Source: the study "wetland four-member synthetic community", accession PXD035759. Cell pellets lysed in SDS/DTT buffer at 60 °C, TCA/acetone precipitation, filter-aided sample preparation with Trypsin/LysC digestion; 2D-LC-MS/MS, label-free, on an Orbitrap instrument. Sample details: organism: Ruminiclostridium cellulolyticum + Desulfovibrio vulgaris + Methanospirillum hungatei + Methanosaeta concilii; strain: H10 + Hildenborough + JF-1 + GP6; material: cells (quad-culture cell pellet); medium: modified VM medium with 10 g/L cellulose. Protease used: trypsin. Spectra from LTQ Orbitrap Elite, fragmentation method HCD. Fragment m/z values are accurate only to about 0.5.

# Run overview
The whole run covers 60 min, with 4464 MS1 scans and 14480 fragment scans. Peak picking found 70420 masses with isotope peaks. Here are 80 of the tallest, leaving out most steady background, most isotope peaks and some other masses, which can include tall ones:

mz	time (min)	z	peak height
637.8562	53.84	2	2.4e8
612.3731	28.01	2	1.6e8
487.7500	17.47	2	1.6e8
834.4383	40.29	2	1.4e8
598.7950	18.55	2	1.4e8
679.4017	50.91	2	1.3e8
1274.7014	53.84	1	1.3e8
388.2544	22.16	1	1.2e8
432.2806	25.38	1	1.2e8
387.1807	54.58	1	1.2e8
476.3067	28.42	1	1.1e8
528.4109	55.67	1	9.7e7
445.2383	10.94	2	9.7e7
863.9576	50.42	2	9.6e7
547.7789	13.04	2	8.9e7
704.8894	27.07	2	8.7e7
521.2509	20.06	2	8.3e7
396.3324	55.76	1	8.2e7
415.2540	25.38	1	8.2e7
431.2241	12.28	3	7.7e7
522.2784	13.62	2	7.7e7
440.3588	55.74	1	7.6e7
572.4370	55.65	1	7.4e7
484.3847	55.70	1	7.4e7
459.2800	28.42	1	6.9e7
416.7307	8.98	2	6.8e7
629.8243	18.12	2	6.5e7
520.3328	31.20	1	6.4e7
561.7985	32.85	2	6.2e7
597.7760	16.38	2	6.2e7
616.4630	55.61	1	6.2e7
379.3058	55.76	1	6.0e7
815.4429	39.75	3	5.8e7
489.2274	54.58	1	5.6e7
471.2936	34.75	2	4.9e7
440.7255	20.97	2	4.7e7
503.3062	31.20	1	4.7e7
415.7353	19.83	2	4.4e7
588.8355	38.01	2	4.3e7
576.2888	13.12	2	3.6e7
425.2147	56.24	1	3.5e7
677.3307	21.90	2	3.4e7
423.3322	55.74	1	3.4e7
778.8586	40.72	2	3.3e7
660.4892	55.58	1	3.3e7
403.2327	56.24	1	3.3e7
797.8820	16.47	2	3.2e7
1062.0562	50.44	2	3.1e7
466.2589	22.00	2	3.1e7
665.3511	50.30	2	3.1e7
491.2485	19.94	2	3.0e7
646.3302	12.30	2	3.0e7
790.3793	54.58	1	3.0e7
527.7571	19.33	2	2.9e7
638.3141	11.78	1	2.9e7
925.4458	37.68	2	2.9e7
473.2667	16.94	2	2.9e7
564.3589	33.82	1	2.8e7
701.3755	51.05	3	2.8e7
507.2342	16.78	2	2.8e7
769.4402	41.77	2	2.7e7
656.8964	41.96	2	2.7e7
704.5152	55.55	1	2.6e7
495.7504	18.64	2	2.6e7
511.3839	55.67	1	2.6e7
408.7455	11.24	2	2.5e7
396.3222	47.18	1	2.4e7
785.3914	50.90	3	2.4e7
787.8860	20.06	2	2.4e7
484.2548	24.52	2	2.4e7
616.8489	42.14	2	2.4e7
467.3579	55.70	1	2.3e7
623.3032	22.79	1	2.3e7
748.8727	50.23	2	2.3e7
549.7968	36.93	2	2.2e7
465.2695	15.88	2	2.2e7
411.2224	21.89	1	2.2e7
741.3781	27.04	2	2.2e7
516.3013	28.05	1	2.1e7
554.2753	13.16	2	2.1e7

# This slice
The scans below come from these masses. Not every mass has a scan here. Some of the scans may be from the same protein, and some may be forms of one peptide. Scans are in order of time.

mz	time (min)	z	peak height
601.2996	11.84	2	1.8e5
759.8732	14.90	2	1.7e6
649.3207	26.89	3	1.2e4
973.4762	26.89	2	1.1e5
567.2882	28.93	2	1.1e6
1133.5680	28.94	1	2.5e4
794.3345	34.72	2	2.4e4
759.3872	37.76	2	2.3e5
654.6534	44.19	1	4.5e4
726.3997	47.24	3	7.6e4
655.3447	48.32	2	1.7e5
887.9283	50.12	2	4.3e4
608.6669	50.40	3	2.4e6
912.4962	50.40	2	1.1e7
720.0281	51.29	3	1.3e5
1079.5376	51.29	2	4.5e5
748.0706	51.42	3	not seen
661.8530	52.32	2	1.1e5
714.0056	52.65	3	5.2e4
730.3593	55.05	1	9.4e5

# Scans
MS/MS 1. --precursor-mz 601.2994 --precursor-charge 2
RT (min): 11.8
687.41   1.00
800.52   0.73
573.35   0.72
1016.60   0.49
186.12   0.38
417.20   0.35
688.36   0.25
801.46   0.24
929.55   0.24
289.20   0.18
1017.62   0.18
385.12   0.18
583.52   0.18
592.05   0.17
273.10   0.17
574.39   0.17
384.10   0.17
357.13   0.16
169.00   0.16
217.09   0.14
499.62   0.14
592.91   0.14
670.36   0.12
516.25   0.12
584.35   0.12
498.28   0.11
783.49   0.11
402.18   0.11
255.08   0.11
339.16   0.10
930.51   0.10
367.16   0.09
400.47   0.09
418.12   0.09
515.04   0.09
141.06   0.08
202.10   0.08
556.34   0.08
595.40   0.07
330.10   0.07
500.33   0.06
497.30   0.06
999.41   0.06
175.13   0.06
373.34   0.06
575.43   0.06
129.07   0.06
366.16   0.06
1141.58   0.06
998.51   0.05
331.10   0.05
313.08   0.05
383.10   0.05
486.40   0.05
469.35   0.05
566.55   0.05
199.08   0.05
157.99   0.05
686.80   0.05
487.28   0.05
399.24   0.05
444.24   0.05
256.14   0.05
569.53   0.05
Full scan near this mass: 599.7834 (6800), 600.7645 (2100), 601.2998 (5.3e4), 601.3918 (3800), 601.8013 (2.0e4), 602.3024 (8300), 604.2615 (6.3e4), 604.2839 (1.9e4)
Ion assignments: 175.13 [y1 +R], 289.20 [y2 +N], 417.20 [y3 +Q], 516.25 [y4 +V], 573.35 [y5 +G], 687.41 [y6 +N], 800.52 [y7 +L], 929.55 [y8 +E], 1016.60 [y9 +S], 186.12 [b2 +AN], 273.10 [b3 +S], 402.18 [b4 +E], 399.24 [y3-H2O], 556.34 [y5-NH3], 670.36 [y6-NH3], 783.49 [y7-NH3], 998.51 [y9-H2O], 169.00 [b2-NH3], 255.08 [b3-H2O], 384.10 [b4-H2O], 385.12 [b4-NH3], 497.30 [b5-H2O], 498.28 [b5-NH3 or y4-H2O], 418.12 [y3+i], 574.39 [y5+i], 688.36 [y6+i], 801.46 [y7+i], 930.51 [y8+i], 1017.62 [y9+i]
Hits:
- ANSELNGVQNR [confident, 99%]
Protein: Release factor glutamine methyltransferase (prmC, B8I1M7)

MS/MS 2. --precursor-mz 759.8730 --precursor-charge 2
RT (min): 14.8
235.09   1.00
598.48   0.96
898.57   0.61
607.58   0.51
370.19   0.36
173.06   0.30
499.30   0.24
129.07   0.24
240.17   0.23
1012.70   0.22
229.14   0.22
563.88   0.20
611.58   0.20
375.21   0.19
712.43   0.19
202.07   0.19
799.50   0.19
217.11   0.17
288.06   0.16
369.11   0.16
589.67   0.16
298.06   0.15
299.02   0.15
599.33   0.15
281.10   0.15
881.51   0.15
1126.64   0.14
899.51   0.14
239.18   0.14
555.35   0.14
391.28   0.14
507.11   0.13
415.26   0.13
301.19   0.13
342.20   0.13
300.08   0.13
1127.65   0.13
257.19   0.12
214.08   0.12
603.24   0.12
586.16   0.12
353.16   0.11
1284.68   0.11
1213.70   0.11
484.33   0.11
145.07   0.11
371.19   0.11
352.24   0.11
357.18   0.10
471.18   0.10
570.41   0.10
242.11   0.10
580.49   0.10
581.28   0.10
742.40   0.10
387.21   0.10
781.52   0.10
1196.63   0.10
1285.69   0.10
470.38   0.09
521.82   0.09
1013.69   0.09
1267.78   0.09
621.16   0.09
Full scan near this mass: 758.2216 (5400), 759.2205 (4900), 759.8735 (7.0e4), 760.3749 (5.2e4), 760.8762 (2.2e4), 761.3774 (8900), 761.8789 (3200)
Ion assignments: 235.09 [y2 +TD], 621.16 [y6], 257.19 [b2 +KQ], 370.19 [b3 +I], 499.30 [b4 +E], 598.48 [b5 +V], 712.43 [b6 +N], 799.50 [b7 +S], 898.57 [b8 +V], 1012.70 [b9 +N], 1126.64 [b10 +N], 1213.70 [b11 +S], 607.58 [b11²⁺], 1284.68 [b12 +A], 217.11 [y2-H2O], 375.21 [y4-H2O], 603.24 [y6-H2O], 239.18 [b2-H2O], 240.17 [b2-NH3], 352.24 [b3-H2O], 580.49 [b5-H2O], 781.52 [b7-H2O], 881.51 [b8-NH3], 1196.63 [b11-NH3], 229.14 [a2], 342.20 [a3], 570.41 [a5], 507.11 [y5 or b9²⁺], 371.19 [b3+i], 599.33 [b5+i], 899.51 [b8+i], 1013.69 [b9+i], 1127.65 [b10+i], 1285.69 [b12+i]
Hits:
- KQIEVNSVNNSATD [confident, 99%]
Protein: Copper amine oxidase-like N-terminal domain-containing protein (Ccel_3032, B8I8Z2)

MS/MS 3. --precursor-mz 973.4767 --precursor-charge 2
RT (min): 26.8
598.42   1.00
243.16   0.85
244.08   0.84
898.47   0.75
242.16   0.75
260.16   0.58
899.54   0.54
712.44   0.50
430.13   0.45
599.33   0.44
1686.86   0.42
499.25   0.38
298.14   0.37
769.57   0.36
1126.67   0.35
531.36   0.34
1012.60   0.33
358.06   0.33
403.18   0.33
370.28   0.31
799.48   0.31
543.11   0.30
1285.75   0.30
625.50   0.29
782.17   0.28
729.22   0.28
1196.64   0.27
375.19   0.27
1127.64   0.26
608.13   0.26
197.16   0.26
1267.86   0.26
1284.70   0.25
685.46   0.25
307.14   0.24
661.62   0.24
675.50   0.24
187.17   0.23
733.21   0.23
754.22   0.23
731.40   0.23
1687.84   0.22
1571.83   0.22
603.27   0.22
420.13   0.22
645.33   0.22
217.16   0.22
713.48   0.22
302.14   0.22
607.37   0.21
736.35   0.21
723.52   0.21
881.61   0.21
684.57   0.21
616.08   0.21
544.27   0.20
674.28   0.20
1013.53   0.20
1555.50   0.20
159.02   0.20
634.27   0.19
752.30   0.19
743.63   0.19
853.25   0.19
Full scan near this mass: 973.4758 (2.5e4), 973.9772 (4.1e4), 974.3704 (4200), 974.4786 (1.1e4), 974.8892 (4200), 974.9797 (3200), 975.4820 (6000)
Against scan 2, this peptide measures about 427.21 Da heavier. Recurring here: scan 2's b5, b6, b7, b8, b9, b10, b11²⁺ and b12.
Ion assignments: 260.16 [y2 +QI], 375.19 [y3 +D], 370.28 [b3 +KQI], 499.25 [b4 +E], 598.42 [b5 +V], 712.44 [b6 +N], 799.48 [b7 +S], 898.47 [b8 +V], 1012.60 [b9 +N], 1126.67 [b10 +N], 607.37 [b11²⁺ +S], 1284.70 [b12 +A], 1571.83 [b15 +TDA], 1686.86 [b16 +D], 242.16 [y2-H2O], 243.16 [y2-NH3], 645.33 [y6-NH3], 881.61 [b8-NH3], 1196.64 [b11-NH3], 684.57 [a6 or b13-H2O²⁺], 599.33 [b5+i], 713.48 [b6+i], 899.54 [b8+i], 1013.53 [b9+i], 1127.64 [b10+i], 1687.84 [b16+i]
Hits:
- KQIEVNSVNNSATDADQI [confident, 99%]
Protein: Copper amine oxidase-like N-terminal domain-containing protein (Ccel_3032, B8I8Z2)

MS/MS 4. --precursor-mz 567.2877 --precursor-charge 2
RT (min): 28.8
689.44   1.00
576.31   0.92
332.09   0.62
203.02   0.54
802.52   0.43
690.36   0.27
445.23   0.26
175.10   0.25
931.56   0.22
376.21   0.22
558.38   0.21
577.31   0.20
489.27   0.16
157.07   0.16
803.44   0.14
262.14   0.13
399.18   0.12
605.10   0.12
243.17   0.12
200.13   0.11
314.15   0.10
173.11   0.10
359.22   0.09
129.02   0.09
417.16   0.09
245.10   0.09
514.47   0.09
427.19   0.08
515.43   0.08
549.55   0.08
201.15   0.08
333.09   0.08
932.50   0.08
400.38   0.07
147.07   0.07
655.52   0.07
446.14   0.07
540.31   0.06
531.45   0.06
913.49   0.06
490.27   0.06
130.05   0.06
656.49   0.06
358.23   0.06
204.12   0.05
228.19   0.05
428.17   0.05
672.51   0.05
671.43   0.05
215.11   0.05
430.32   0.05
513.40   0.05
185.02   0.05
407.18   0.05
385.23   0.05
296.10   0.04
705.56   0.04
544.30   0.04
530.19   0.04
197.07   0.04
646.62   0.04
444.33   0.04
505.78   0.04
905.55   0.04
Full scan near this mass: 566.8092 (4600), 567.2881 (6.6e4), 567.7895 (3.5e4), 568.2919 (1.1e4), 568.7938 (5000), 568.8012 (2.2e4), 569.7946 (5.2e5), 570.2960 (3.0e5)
Ion assignments: 147.07 [y1 +K], 262.14 [y2 +D], 376.21 [y3 +N], 489.27 [y4 +L], 576.31 [y5 +S], 689.44 [y6 +L], 802.52 [y7 +L], 931.56 [y8 +E], 203.02 [b2 +SD], 332.09 [b3 +E], 445.23 [b4 +L], 245.10 [y2-NH3], 358.23 [y3-H2O], 359.22 [y3-NH3], 671.43 [y6-H2O], 913.49 [y8-H2O], 185.02 [b2-H2O], 314.15 [b3-H2O], 427.19 [b4-H2O], 540.31 [b5-H2O], 175.10 [a2], 417.16 [a4], 446.14 [b4+i], 490.27 [y4+i], 577.31 [y5+i], 690.36 [y6+i], 803.44 [y7+i], 932.50 [y8+i]
Hits:
- SDELLSLNDK [confident, 99%]
Protein: Oligopeptidase F (Ccel_3460, B8I285)

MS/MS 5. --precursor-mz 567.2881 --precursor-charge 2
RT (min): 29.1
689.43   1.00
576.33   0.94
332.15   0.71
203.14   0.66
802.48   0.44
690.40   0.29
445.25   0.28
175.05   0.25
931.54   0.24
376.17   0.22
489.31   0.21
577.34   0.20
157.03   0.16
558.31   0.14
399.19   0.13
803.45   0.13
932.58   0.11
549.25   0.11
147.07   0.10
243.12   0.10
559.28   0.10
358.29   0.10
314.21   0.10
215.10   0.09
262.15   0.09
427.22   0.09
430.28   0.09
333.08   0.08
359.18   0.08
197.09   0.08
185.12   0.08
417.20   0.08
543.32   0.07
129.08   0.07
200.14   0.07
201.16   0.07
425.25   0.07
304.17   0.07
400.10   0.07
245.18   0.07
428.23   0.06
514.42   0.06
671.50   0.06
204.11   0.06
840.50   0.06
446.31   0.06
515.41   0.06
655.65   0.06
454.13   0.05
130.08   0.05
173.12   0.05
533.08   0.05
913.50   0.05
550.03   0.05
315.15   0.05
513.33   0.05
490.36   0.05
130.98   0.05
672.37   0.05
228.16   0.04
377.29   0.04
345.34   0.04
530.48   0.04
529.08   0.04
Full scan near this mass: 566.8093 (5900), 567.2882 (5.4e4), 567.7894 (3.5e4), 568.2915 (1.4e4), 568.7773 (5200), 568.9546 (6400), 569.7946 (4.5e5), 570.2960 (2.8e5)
The same precursor as scan 4 and at about the same time. Shared peaks include scan 4's y1, y2, y3, y4, y5, y6, y7 and y8.
Ion assignments: 147.07 [y1 +K], 262.15 [y2 +D], 376.17 [y3 +N], 489.31 [y4 +L], 576.33 [y5 +S], 689.43 [y6 +L], 345.34 [y6²⁺], 802.48 [y7 +L], 931.54 [y8 +E], 203.14 [b2 +SD], 332.15 [b3 +E], 445.25 [b4 +L], 129.08 [y1-H2O], 245.18 [y2-NH3], 358.29 [y3-H2O], 913.50 [y8-H2O], 185.12 [b2-H2O], 314.21 [b3-H2O], 427.22 [b4-H2O], 175.05 [a2], 304.17 [a3], 417.20 [a4], 377.29 [y3+i], 446.31 [b4+i], 490.36 [y4+i], 577.34 [y5+i], 690.40 [y6+i], 803.45 [y7+i], 932.58 [y8+i]
Hits:
- SDELLSLNDK [confident, 99%]
Protein: Oligopeptidase F (Ccel_3460, B8I285)

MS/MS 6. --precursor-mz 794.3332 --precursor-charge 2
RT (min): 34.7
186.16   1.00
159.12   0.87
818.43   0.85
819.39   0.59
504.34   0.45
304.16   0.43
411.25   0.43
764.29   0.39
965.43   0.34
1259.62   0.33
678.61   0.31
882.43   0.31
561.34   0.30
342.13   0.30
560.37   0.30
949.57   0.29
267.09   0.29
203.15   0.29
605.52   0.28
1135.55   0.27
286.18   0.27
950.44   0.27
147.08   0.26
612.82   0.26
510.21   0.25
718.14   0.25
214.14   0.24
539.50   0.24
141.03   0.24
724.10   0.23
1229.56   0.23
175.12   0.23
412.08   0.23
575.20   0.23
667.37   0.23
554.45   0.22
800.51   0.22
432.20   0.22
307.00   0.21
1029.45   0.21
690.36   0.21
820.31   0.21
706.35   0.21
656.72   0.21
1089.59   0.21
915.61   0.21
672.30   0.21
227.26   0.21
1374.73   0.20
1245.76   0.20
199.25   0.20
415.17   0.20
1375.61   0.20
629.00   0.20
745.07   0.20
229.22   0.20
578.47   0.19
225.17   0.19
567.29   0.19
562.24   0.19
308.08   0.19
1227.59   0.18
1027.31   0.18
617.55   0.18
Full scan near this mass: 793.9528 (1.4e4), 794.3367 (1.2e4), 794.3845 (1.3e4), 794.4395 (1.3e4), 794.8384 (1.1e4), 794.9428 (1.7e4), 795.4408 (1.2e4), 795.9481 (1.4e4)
Ion assignments: none
Hits: no confident match

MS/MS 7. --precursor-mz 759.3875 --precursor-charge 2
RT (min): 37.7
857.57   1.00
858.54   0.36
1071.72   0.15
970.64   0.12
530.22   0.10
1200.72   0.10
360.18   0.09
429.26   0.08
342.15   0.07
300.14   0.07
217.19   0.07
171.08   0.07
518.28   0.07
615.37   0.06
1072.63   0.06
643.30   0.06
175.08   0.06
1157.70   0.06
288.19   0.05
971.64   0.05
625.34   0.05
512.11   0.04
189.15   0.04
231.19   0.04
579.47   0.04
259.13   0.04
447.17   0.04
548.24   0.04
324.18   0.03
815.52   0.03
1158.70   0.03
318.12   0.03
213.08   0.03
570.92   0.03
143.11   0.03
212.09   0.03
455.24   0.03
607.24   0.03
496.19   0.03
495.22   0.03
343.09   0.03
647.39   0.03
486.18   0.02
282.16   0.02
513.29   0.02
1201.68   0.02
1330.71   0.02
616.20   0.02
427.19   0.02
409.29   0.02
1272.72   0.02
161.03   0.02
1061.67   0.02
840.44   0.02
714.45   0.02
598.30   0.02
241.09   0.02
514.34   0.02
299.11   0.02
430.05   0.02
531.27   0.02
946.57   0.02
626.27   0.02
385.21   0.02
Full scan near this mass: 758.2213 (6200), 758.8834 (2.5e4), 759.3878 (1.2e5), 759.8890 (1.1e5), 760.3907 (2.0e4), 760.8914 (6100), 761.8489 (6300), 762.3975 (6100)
Ion assignments: 175.08 [y1 +R], 288.19 [y2 +L], 518.28 [y4 +TE], 647.39 [y5 +E], 857.57 [y7 +PL], 970.64 [y8 +L], 1071.72 [y9 +T], 1200.72 [y10 +E], 189.15 [b2 +ST], 318.12 [b3 +E], 447.17 [b4 +E], 548.24 [b5 +T], 840.44 [y7-NH3], 171.08 [b2-H2O], 300.14 [b3-H2O], 530.22 [b5-H2O], 643.30 [b6-H2O], 858.54 [y7+i], 971.64 [y8+i], 1072.63 [y9+i], 1201.68 [y10+i]
Hits:
- STEETLPLETELR [confident, 99%]
Protein: non-reducing end alpha-L-arabinofuranosidase (Ccel_1036, B8I9D8)

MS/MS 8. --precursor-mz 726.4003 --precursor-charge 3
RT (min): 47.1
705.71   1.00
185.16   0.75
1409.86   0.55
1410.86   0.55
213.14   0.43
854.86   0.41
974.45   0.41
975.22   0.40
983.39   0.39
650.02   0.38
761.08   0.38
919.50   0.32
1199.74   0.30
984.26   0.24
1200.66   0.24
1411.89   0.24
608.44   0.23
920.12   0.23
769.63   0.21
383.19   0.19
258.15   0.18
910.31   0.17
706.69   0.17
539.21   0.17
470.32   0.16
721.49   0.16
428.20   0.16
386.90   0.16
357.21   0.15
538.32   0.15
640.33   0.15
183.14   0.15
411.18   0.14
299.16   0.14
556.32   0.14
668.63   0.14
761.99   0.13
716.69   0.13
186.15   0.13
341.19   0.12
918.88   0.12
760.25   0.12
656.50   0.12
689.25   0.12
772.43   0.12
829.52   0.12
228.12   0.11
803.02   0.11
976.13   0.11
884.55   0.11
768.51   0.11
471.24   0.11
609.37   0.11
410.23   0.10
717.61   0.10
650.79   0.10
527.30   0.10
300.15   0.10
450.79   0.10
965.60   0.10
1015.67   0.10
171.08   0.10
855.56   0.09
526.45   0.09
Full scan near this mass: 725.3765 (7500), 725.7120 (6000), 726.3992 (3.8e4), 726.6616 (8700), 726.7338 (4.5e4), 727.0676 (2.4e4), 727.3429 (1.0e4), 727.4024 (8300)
Ion assignments: 608.44 [y5], 721.49 [y6 +I], 884.55 [y7 +Y], 1199.74 [y10 +GEE], 1409.86 [y12 +PL], 705.71 [y12²⁺], 769.63 [y13²⁺ +Q], 854.86 [y15²⁺ +GL], 983.39 [y17²⁺ +QE], 213.14 [b2 +IV], 341.19 [b3 +Q], 470.32 [b4 +E], 527.30 [b5 +G], 640.33 [b6 +L], 768.51 [b7 +Q], 185.16 [a2], 609.37 [y5+i], 1200.66 [y10+i], 1410.86 [y12+i]
Hits:
- IVQEGLQPLGEEYIGYLKK [confident, 99%]
Protein: Oligopeptidase F (Ccel_3460, B8I285)

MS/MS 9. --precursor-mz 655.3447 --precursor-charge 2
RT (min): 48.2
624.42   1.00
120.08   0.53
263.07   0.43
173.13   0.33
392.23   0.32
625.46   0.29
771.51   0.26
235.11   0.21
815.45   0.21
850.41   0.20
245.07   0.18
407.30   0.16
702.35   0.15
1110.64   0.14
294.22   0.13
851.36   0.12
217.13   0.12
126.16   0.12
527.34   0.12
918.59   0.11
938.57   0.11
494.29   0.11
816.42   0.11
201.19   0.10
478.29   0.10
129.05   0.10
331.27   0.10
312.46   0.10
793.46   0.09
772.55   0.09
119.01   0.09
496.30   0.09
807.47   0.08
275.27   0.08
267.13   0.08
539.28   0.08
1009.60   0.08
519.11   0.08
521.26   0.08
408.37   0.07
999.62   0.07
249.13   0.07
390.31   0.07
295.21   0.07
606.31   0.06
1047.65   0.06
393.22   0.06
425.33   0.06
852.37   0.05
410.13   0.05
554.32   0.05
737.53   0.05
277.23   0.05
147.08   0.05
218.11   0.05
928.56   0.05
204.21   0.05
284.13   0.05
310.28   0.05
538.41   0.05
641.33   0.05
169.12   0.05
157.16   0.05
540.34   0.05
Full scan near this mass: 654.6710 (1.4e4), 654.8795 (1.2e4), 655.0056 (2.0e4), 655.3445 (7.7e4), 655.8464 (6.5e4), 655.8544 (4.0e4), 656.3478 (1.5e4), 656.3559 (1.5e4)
Ion assignments: 147.08 [y1 +K], 331.27 [y3 +IA], 527.34 [y5 +PV], 624.42 [y6 +P], 771.51 [y7 +F], 918.59 [y8 +F], 1047.65 [y9 +E], 263.07 [b2 +FD], 392.23 [b3 +E], 539.28 [b4 +F], 129.05 [y1-H2O], 201.19 [y2-NH3], 245.07 [b2-H2O], 521.26 [b4-H2O], 235.11 [a2], 393.22 [b3+i], 625.46 [y6+i], 772.55 [y7+i]
Hits:
- FDEFFPPVIAK [confident, 99%]
Protein: Sulfite reductase, dissimilatory-type subunit beta (dsvB, P45575, Nitratidesulfovibrio vulgaris)

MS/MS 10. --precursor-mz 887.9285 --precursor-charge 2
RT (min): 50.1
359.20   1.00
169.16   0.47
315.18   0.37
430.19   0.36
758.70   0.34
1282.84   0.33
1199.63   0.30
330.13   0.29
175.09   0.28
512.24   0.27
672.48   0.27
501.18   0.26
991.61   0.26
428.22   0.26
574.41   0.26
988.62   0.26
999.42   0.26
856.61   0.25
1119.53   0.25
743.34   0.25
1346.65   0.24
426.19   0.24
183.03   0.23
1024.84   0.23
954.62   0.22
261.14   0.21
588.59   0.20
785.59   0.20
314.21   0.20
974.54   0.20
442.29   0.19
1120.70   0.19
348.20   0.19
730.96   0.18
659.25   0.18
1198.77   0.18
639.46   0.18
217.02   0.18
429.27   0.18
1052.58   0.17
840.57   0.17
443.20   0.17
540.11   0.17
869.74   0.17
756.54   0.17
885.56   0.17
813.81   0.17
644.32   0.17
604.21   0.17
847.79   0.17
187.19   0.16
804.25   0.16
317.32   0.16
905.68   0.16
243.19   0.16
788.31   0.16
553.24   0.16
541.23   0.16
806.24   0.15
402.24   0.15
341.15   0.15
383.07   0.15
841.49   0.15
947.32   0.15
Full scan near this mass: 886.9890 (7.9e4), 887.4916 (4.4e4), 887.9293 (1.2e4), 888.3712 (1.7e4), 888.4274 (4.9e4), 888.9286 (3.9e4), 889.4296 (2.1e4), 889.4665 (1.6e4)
Ion assignments: 175.09 [y1 +R], 402.24 [y3 +NL], 659.25 [y5 +QE], 758.70 [y6 +V], 905.68 [y7 +M[+15.9949]], 1052.58 [y8 +F], 1346.65 [y10 +YM], 243.19 [b2 +EL], 330.13 [b3 +S], 574.41 [b5-H2O], 999.42 [b8-H2O]
Hits:
- ELSVYMFM[+15.9949]VQENLR [probable, 90%]
Protein: Oligopeptidase F (Ccel_3460, B8I285)

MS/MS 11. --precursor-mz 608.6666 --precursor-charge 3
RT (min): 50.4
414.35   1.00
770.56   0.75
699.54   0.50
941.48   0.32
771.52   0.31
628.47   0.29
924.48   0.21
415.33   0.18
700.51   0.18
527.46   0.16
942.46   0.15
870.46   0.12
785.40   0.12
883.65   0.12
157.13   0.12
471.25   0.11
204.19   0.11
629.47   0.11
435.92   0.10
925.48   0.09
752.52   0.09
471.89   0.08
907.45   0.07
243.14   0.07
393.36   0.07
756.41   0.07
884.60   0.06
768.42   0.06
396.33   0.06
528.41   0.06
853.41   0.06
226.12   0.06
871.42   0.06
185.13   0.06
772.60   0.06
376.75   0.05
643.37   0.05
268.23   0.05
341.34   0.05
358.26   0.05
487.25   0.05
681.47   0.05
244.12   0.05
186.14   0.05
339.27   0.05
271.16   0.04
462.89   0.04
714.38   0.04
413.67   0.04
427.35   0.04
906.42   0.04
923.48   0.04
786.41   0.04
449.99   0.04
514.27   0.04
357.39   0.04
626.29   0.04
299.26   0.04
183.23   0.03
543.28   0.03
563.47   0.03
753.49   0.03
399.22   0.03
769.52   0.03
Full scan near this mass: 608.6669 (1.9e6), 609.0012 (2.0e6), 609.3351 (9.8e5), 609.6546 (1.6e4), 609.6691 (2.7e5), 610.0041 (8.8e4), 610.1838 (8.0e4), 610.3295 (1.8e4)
Ion assignments: 204.19 [y2 +GK], 414.35 [y4 +PL], 527.46 [y5 +I], 628.47 [y6 +T], 699.54 [y7 +A], 770.56 [y8 +A], 883.65 [y9 +L], 157.13 [b2 +GV], 271.16 [b3 +N], 399.22 [b4 +Q], 514.27 [b5 +D], 643.37 [b6 +E], 756.41 [b7 +L], 870.46 [b8 +N], 435.92 [b8²⁺], 941.48 [b9 +A], 471.25 [b9²⁺], 563.47 [b11²⁺ +LA], 299.26 [y3-H2O], 396.33 [y4-H2O], 681.47 [y7-H2O], 752.52 [y8-H2O], 626.29 [b6-NH3], 853.41 [b8-NH3], 923.48 [b9-H2O], 924.48 [b9-NH3], 415.33 [y4+i], 528.41 [y5+i], 629.47 [y6+i], 700.51 [y7+i], 771.52 [y8+i], 871.42 [b8+i], 884.60 [y9+i], 925.48 [b9-NH3+i], 942.46 [b9+i]
Hits:
- GVNQDELNALAATIPLGK [confident, 99%]
Protein: Short-chain dehydrogenase/reductase SDR (Ccel_0911, B8I8P9)

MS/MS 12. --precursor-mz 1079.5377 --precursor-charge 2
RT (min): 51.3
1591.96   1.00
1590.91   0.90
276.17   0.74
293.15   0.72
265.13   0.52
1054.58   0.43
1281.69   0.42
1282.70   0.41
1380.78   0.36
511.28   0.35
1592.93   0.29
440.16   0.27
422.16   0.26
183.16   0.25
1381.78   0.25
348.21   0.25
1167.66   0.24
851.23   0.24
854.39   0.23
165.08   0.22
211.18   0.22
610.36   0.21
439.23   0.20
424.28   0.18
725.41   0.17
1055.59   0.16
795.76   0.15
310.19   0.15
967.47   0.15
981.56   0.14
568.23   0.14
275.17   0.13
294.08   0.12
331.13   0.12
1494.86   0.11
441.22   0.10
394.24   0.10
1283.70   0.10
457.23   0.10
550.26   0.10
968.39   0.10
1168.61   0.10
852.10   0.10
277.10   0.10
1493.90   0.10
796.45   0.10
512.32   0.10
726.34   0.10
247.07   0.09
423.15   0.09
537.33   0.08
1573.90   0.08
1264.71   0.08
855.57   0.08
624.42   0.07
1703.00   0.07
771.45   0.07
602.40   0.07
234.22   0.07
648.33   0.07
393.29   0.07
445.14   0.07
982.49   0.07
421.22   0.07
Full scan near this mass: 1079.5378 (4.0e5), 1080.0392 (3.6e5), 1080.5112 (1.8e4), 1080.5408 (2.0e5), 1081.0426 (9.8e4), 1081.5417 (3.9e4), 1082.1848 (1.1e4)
Ion assignments: 234.22 [y2 +SK], 348.21 [y3 +N], 511.28 [y4 +Y], 610.36 [y5 +V], 725.41 [y6 +D], 854.39 [y7 +E], 967.47 [y8 +L], 1054.58 [y9 +S], 1167.66 [y10 +L], 1281.69 [y11 +N], 1380.78 [y12 +V], 1493.90 [y13 +I], 1590.91 [y14 +P], 293.15 [b2 +EY], 440.16 [b3 +F], 568.23 [b4 +Q], 331.13 [y3-NH3], 1264.71 [y11-NH3], 1573.90 [y14-NH3], 851.23 [y15-H2O²⁺], 275.17 [b2-H2O], 422.16 [b3-H2O], 550.26 [b4-H2O], 648.33 [b5-NH3], 265.13 [a2], 423.15 [b3-H2O+i], 441.22 [b3+i], 512.32 [y4+i], 726.34 [y6+i], 855.57 [y7+i], 968.39 [y8+i], 1055.59 [y9+i], 1168.61 [y10+i], 1282.70 [y11+i], 1381.78 [y12+i], 1494.86 [y13+i], 1591.96 [y14+i]
Hits:
- EYFQPIVNLSLEDVYNSK [confident, 99%]
Protein: Copper amine oxidase-like N-terminal domain-containing protein (Ccel_3032, B8I8Z2)

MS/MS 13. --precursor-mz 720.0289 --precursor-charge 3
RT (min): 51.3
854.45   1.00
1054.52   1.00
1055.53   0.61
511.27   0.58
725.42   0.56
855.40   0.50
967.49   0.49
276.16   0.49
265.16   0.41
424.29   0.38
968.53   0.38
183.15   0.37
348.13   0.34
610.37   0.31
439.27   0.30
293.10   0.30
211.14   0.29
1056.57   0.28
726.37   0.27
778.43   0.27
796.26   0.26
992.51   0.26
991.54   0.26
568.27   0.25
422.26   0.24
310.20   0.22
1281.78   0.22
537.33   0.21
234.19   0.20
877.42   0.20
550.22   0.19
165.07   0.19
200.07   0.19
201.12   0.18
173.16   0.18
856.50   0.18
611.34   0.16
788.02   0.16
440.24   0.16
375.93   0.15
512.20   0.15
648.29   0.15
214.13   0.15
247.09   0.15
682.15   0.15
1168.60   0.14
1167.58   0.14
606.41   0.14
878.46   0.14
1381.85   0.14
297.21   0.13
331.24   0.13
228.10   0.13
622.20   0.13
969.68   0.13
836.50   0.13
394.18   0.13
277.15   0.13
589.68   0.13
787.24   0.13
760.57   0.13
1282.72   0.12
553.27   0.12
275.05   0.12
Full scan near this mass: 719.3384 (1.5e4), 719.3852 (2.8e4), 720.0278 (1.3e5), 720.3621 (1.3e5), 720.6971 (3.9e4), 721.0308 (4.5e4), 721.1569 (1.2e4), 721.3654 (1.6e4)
The same neutral mass as scan 12, at another charge and at about the same time. Recurring here: that scan's y4, y5, y6, y7, y8, y9, y10 and y11.
Ion assignments: 234.19 [y2 +SK], 348.13 [y3 +N], 511.27 [y4 +Y], 610.37 [y5 +V], 725.42 [y6 +D], 854.45 [y7 +E], 967.49 [y8 +L], 1054.52 [y9 +S], 1167.58 [y10 +L], 1281.78 [y11 +N], 796.26 [y14²⁺ +PIV], 293.10 [b2 +EY], 568.27 [b4 +FQ], 778.43 [b6 +PI], 877.42 [b7 +V], 439.27 [b7²⁺], 991.54 [b8 +N], 553.27 [b9²⁺ +L], 836.50 [y7-H2O], 275.05 [b2-H2O], 422.26 [b3-H2O], 550.22 [b4-H2O], 648.29 [b5-NH3], 265.16 [a2], 512.20 [y4+i], 611.34 [y5+i], 726.37 [y6+i], 855.40 [y7+i], 878.46 [b7+i], 968.53 [y8+i], 1055.53 [y9+i], 1282.72 [y11+i]
Hits:
- EYFQPIVNLSLEDVYNSK [confident, 99%]
Protein: Copper amine oxidase-like N-terminal domain-containing protein (Ccel_3032, B8I8Z2)

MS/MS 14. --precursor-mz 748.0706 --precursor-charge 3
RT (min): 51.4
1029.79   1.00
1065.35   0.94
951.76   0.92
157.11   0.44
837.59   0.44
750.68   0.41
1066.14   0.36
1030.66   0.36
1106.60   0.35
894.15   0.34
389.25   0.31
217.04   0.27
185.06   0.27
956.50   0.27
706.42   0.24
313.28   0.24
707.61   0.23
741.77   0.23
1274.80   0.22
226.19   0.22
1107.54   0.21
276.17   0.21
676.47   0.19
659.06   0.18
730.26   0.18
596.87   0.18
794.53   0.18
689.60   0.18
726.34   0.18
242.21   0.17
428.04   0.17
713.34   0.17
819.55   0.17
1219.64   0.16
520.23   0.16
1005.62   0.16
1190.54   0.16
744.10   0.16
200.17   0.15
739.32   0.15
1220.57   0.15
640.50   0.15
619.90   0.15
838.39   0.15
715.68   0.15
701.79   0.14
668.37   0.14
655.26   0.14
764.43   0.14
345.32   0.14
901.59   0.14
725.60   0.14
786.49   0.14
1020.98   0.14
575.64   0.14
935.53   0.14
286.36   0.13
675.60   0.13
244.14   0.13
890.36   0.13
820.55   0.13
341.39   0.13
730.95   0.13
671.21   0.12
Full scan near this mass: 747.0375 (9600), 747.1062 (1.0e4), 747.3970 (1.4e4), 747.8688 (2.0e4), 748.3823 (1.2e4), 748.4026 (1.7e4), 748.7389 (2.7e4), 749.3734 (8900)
Ion assignments: 276.17 [y2 +EK], 935.53 [y8], 1274.80 [y11 +PIE], 701.79 [y12²⁺ +K], 750.68 [y13²⁺ +P], 837.59 [y15²⁺ +SS], 894.15 [y16²⁺ +L], 951.76 [y17²⁺ +D], 1029.79 [y19²⁺ +GV], 1065.35 [y20²⁺ +A], 185.06 [b2 +IA], 242.21 [b3 +G], 341.39 [b4 +V], 901.59 [b18-H2O²⁺], 157.11 [a2]
Hits:
- IAGVDLSSPKPIEDALNVFEK [confident, 98%]
Protein: Oligopeptidase F (Ccel_3460, B8I285)

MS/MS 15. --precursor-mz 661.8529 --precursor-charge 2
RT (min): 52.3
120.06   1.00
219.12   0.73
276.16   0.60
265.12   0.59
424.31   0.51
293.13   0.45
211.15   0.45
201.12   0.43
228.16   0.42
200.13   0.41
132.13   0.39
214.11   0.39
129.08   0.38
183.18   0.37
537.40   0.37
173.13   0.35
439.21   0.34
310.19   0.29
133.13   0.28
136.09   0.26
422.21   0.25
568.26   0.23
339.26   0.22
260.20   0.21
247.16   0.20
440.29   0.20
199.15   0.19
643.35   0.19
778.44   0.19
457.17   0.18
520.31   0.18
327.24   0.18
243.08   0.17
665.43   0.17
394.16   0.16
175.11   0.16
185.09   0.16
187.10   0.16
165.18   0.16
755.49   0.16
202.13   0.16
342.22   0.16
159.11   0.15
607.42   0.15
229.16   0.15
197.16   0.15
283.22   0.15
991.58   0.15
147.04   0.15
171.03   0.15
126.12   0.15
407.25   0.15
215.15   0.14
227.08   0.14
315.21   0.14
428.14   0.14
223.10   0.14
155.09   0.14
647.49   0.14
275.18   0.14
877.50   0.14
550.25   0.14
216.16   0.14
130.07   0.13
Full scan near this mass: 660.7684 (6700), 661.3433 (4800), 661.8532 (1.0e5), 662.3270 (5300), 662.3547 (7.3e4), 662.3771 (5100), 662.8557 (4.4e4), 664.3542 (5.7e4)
Relative to scan 12, this peptide measures about 835.37 Da lighter. Recurring here: that scan's b2 and b4. Moved by the same mass: scan 12's y8 to 132.13 (y1 here), y9 to 219.12 (y2 here), y14 to 755.49 (y7 here).
Ion assignments: 132.13 [y1 +L], 219.12 [y2 +S], 755.49 [y7], 293.13 [b2 +EY], 568.26 [b4 +FQ], 665.43 [b5 +P], 778.44 [b6 +I], 877.50 [b7 +V], 991.58 [b8 +N], 275.18 [b2-H2O], 422.21 [b3-H2O], 550.25 [b4-H2O], 265.12 [a2], 120.06 [immonium F], 136.09 [immonium Y]
Hits:
- EYFQPIVNLSL [confident, 99%]
Protein: Copper amine oxidase-like N-terminal domain-containing protein (Ccel_3032, B8I8Z2)

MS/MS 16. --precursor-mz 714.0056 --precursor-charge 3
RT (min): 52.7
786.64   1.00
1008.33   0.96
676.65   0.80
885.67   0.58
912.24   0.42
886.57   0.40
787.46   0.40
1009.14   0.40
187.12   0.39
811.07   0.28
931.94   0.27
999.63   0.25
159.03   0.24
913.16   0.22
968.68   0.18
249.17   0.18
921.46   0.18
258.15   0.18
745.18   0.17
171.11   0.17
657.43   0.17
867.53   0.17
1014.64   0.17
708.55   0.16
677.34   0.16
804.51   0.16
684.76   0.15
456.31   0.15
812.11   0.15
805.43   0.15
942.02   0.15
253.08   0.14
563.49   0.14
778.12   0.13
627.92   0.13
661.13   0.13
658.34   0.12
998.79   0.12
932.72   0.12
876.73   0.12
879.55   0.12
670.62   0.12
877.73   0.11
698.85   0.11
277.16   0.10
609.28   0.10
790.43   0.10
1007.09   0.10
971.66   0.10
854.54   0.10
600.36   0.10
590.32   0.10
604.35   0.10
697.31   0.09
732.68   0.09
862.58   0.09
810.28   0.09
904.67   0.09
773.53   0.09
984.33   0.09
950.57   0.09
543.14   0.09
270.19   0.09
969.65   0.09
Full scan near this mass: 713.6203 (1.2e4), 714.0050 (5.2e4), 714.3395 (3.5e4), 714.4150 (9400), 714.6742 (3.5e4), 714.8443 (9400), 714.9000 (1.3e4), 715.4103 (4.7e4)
Ion assignments: none
Hits: unknown

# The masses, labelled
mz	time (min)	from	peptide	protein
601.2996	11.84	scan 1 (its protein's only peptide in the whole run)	ANSELNGVQNR	prmC (rests on one peptide)
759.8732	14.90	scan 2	KQIEVNSVNNSATD	Copper amine oxidase-like N-terminal domain-containing protein (B8I8Z2)
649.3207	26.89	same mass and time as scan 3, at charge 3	KQIEVNSVNNSATDADQI	Copper amine oxidase-like N-terminal domain-containing protein (B8I8Z2)
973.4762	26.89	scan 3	KQIEVNSVNNSATDADQI	Copper amine oxidase-like N-terminal domain-containing protein (B8I8Z2)
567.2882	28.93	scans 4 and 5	SDELLSLNDK	Oligopeptidase F (B8I285)
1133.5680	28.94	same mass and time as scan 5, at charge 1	SDELLSLNDK	Oligopeptidase F (B8I285)
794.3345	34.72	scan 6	unknown	-
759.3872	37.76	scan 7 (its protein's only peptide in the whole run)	STEETLPLETELR	non-reducing end alpha-L-arabinofuranosidase (B8I9D8) (rests on one peptide)
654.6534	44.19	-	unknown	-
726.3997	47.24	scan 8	IVQEGLQPLGEEYIGYLKK	Oligopeptidase F (B8I285)
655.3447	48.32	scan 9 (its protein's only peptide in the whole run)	FDEFFPPVIAK	dsvB (rests on one peptide)
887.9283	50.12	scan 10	ELSVYMFM[+15.9949]VQENLR	Oligopeptidase F (B8I285)
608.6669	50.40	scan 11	GVNQDELNALAATIPLGK	Short-chain dehydrogenase/reductase SDR (B8I8P9)
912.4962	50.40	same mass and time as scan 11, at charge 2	GVNQDELNALAATIPLGK	Short-chain dehydrogenase/reductase SDR (B8I8P9)
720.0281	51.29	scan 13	EYFQPIVNLSLEDVYNSK	Copper amine oxidase-like N-terminal domain-containing protein (B8I8Z2)
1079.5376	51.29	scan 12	EYFQPIVNLSLEDVYNSK	Copper amine oxidase-like N-terminal domain-containing protein (B8I8Z2)
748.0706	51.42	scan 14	IAGVDLSSPKPIEDALNVFEK	Oligopeptidase F (B8I285)
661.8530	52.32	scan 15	EYFQPIVNLSL	Copper amine oxidase-like N-terminal domain-containing protein (B8I8Z2)
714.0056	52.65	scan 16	unknown	-
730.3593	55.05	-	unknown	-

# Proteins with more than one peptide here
- Scans 2, 3, 12, 13 and 15: 4 peptides of Copper amine oxidase-like N-terminal domain-containing protein (Ccel_3032, B8I8Z2). These scans cover residues 74-91 and 201-218 of its 220 residues.
- Scans 4, 5, 8, 10 and 14: 4 peptides of Oligopeptidase F (Ccel_3460, B8I285). These scans cover residues 66-75, 135-148, 327-345 and 571-591 of its 601 residues.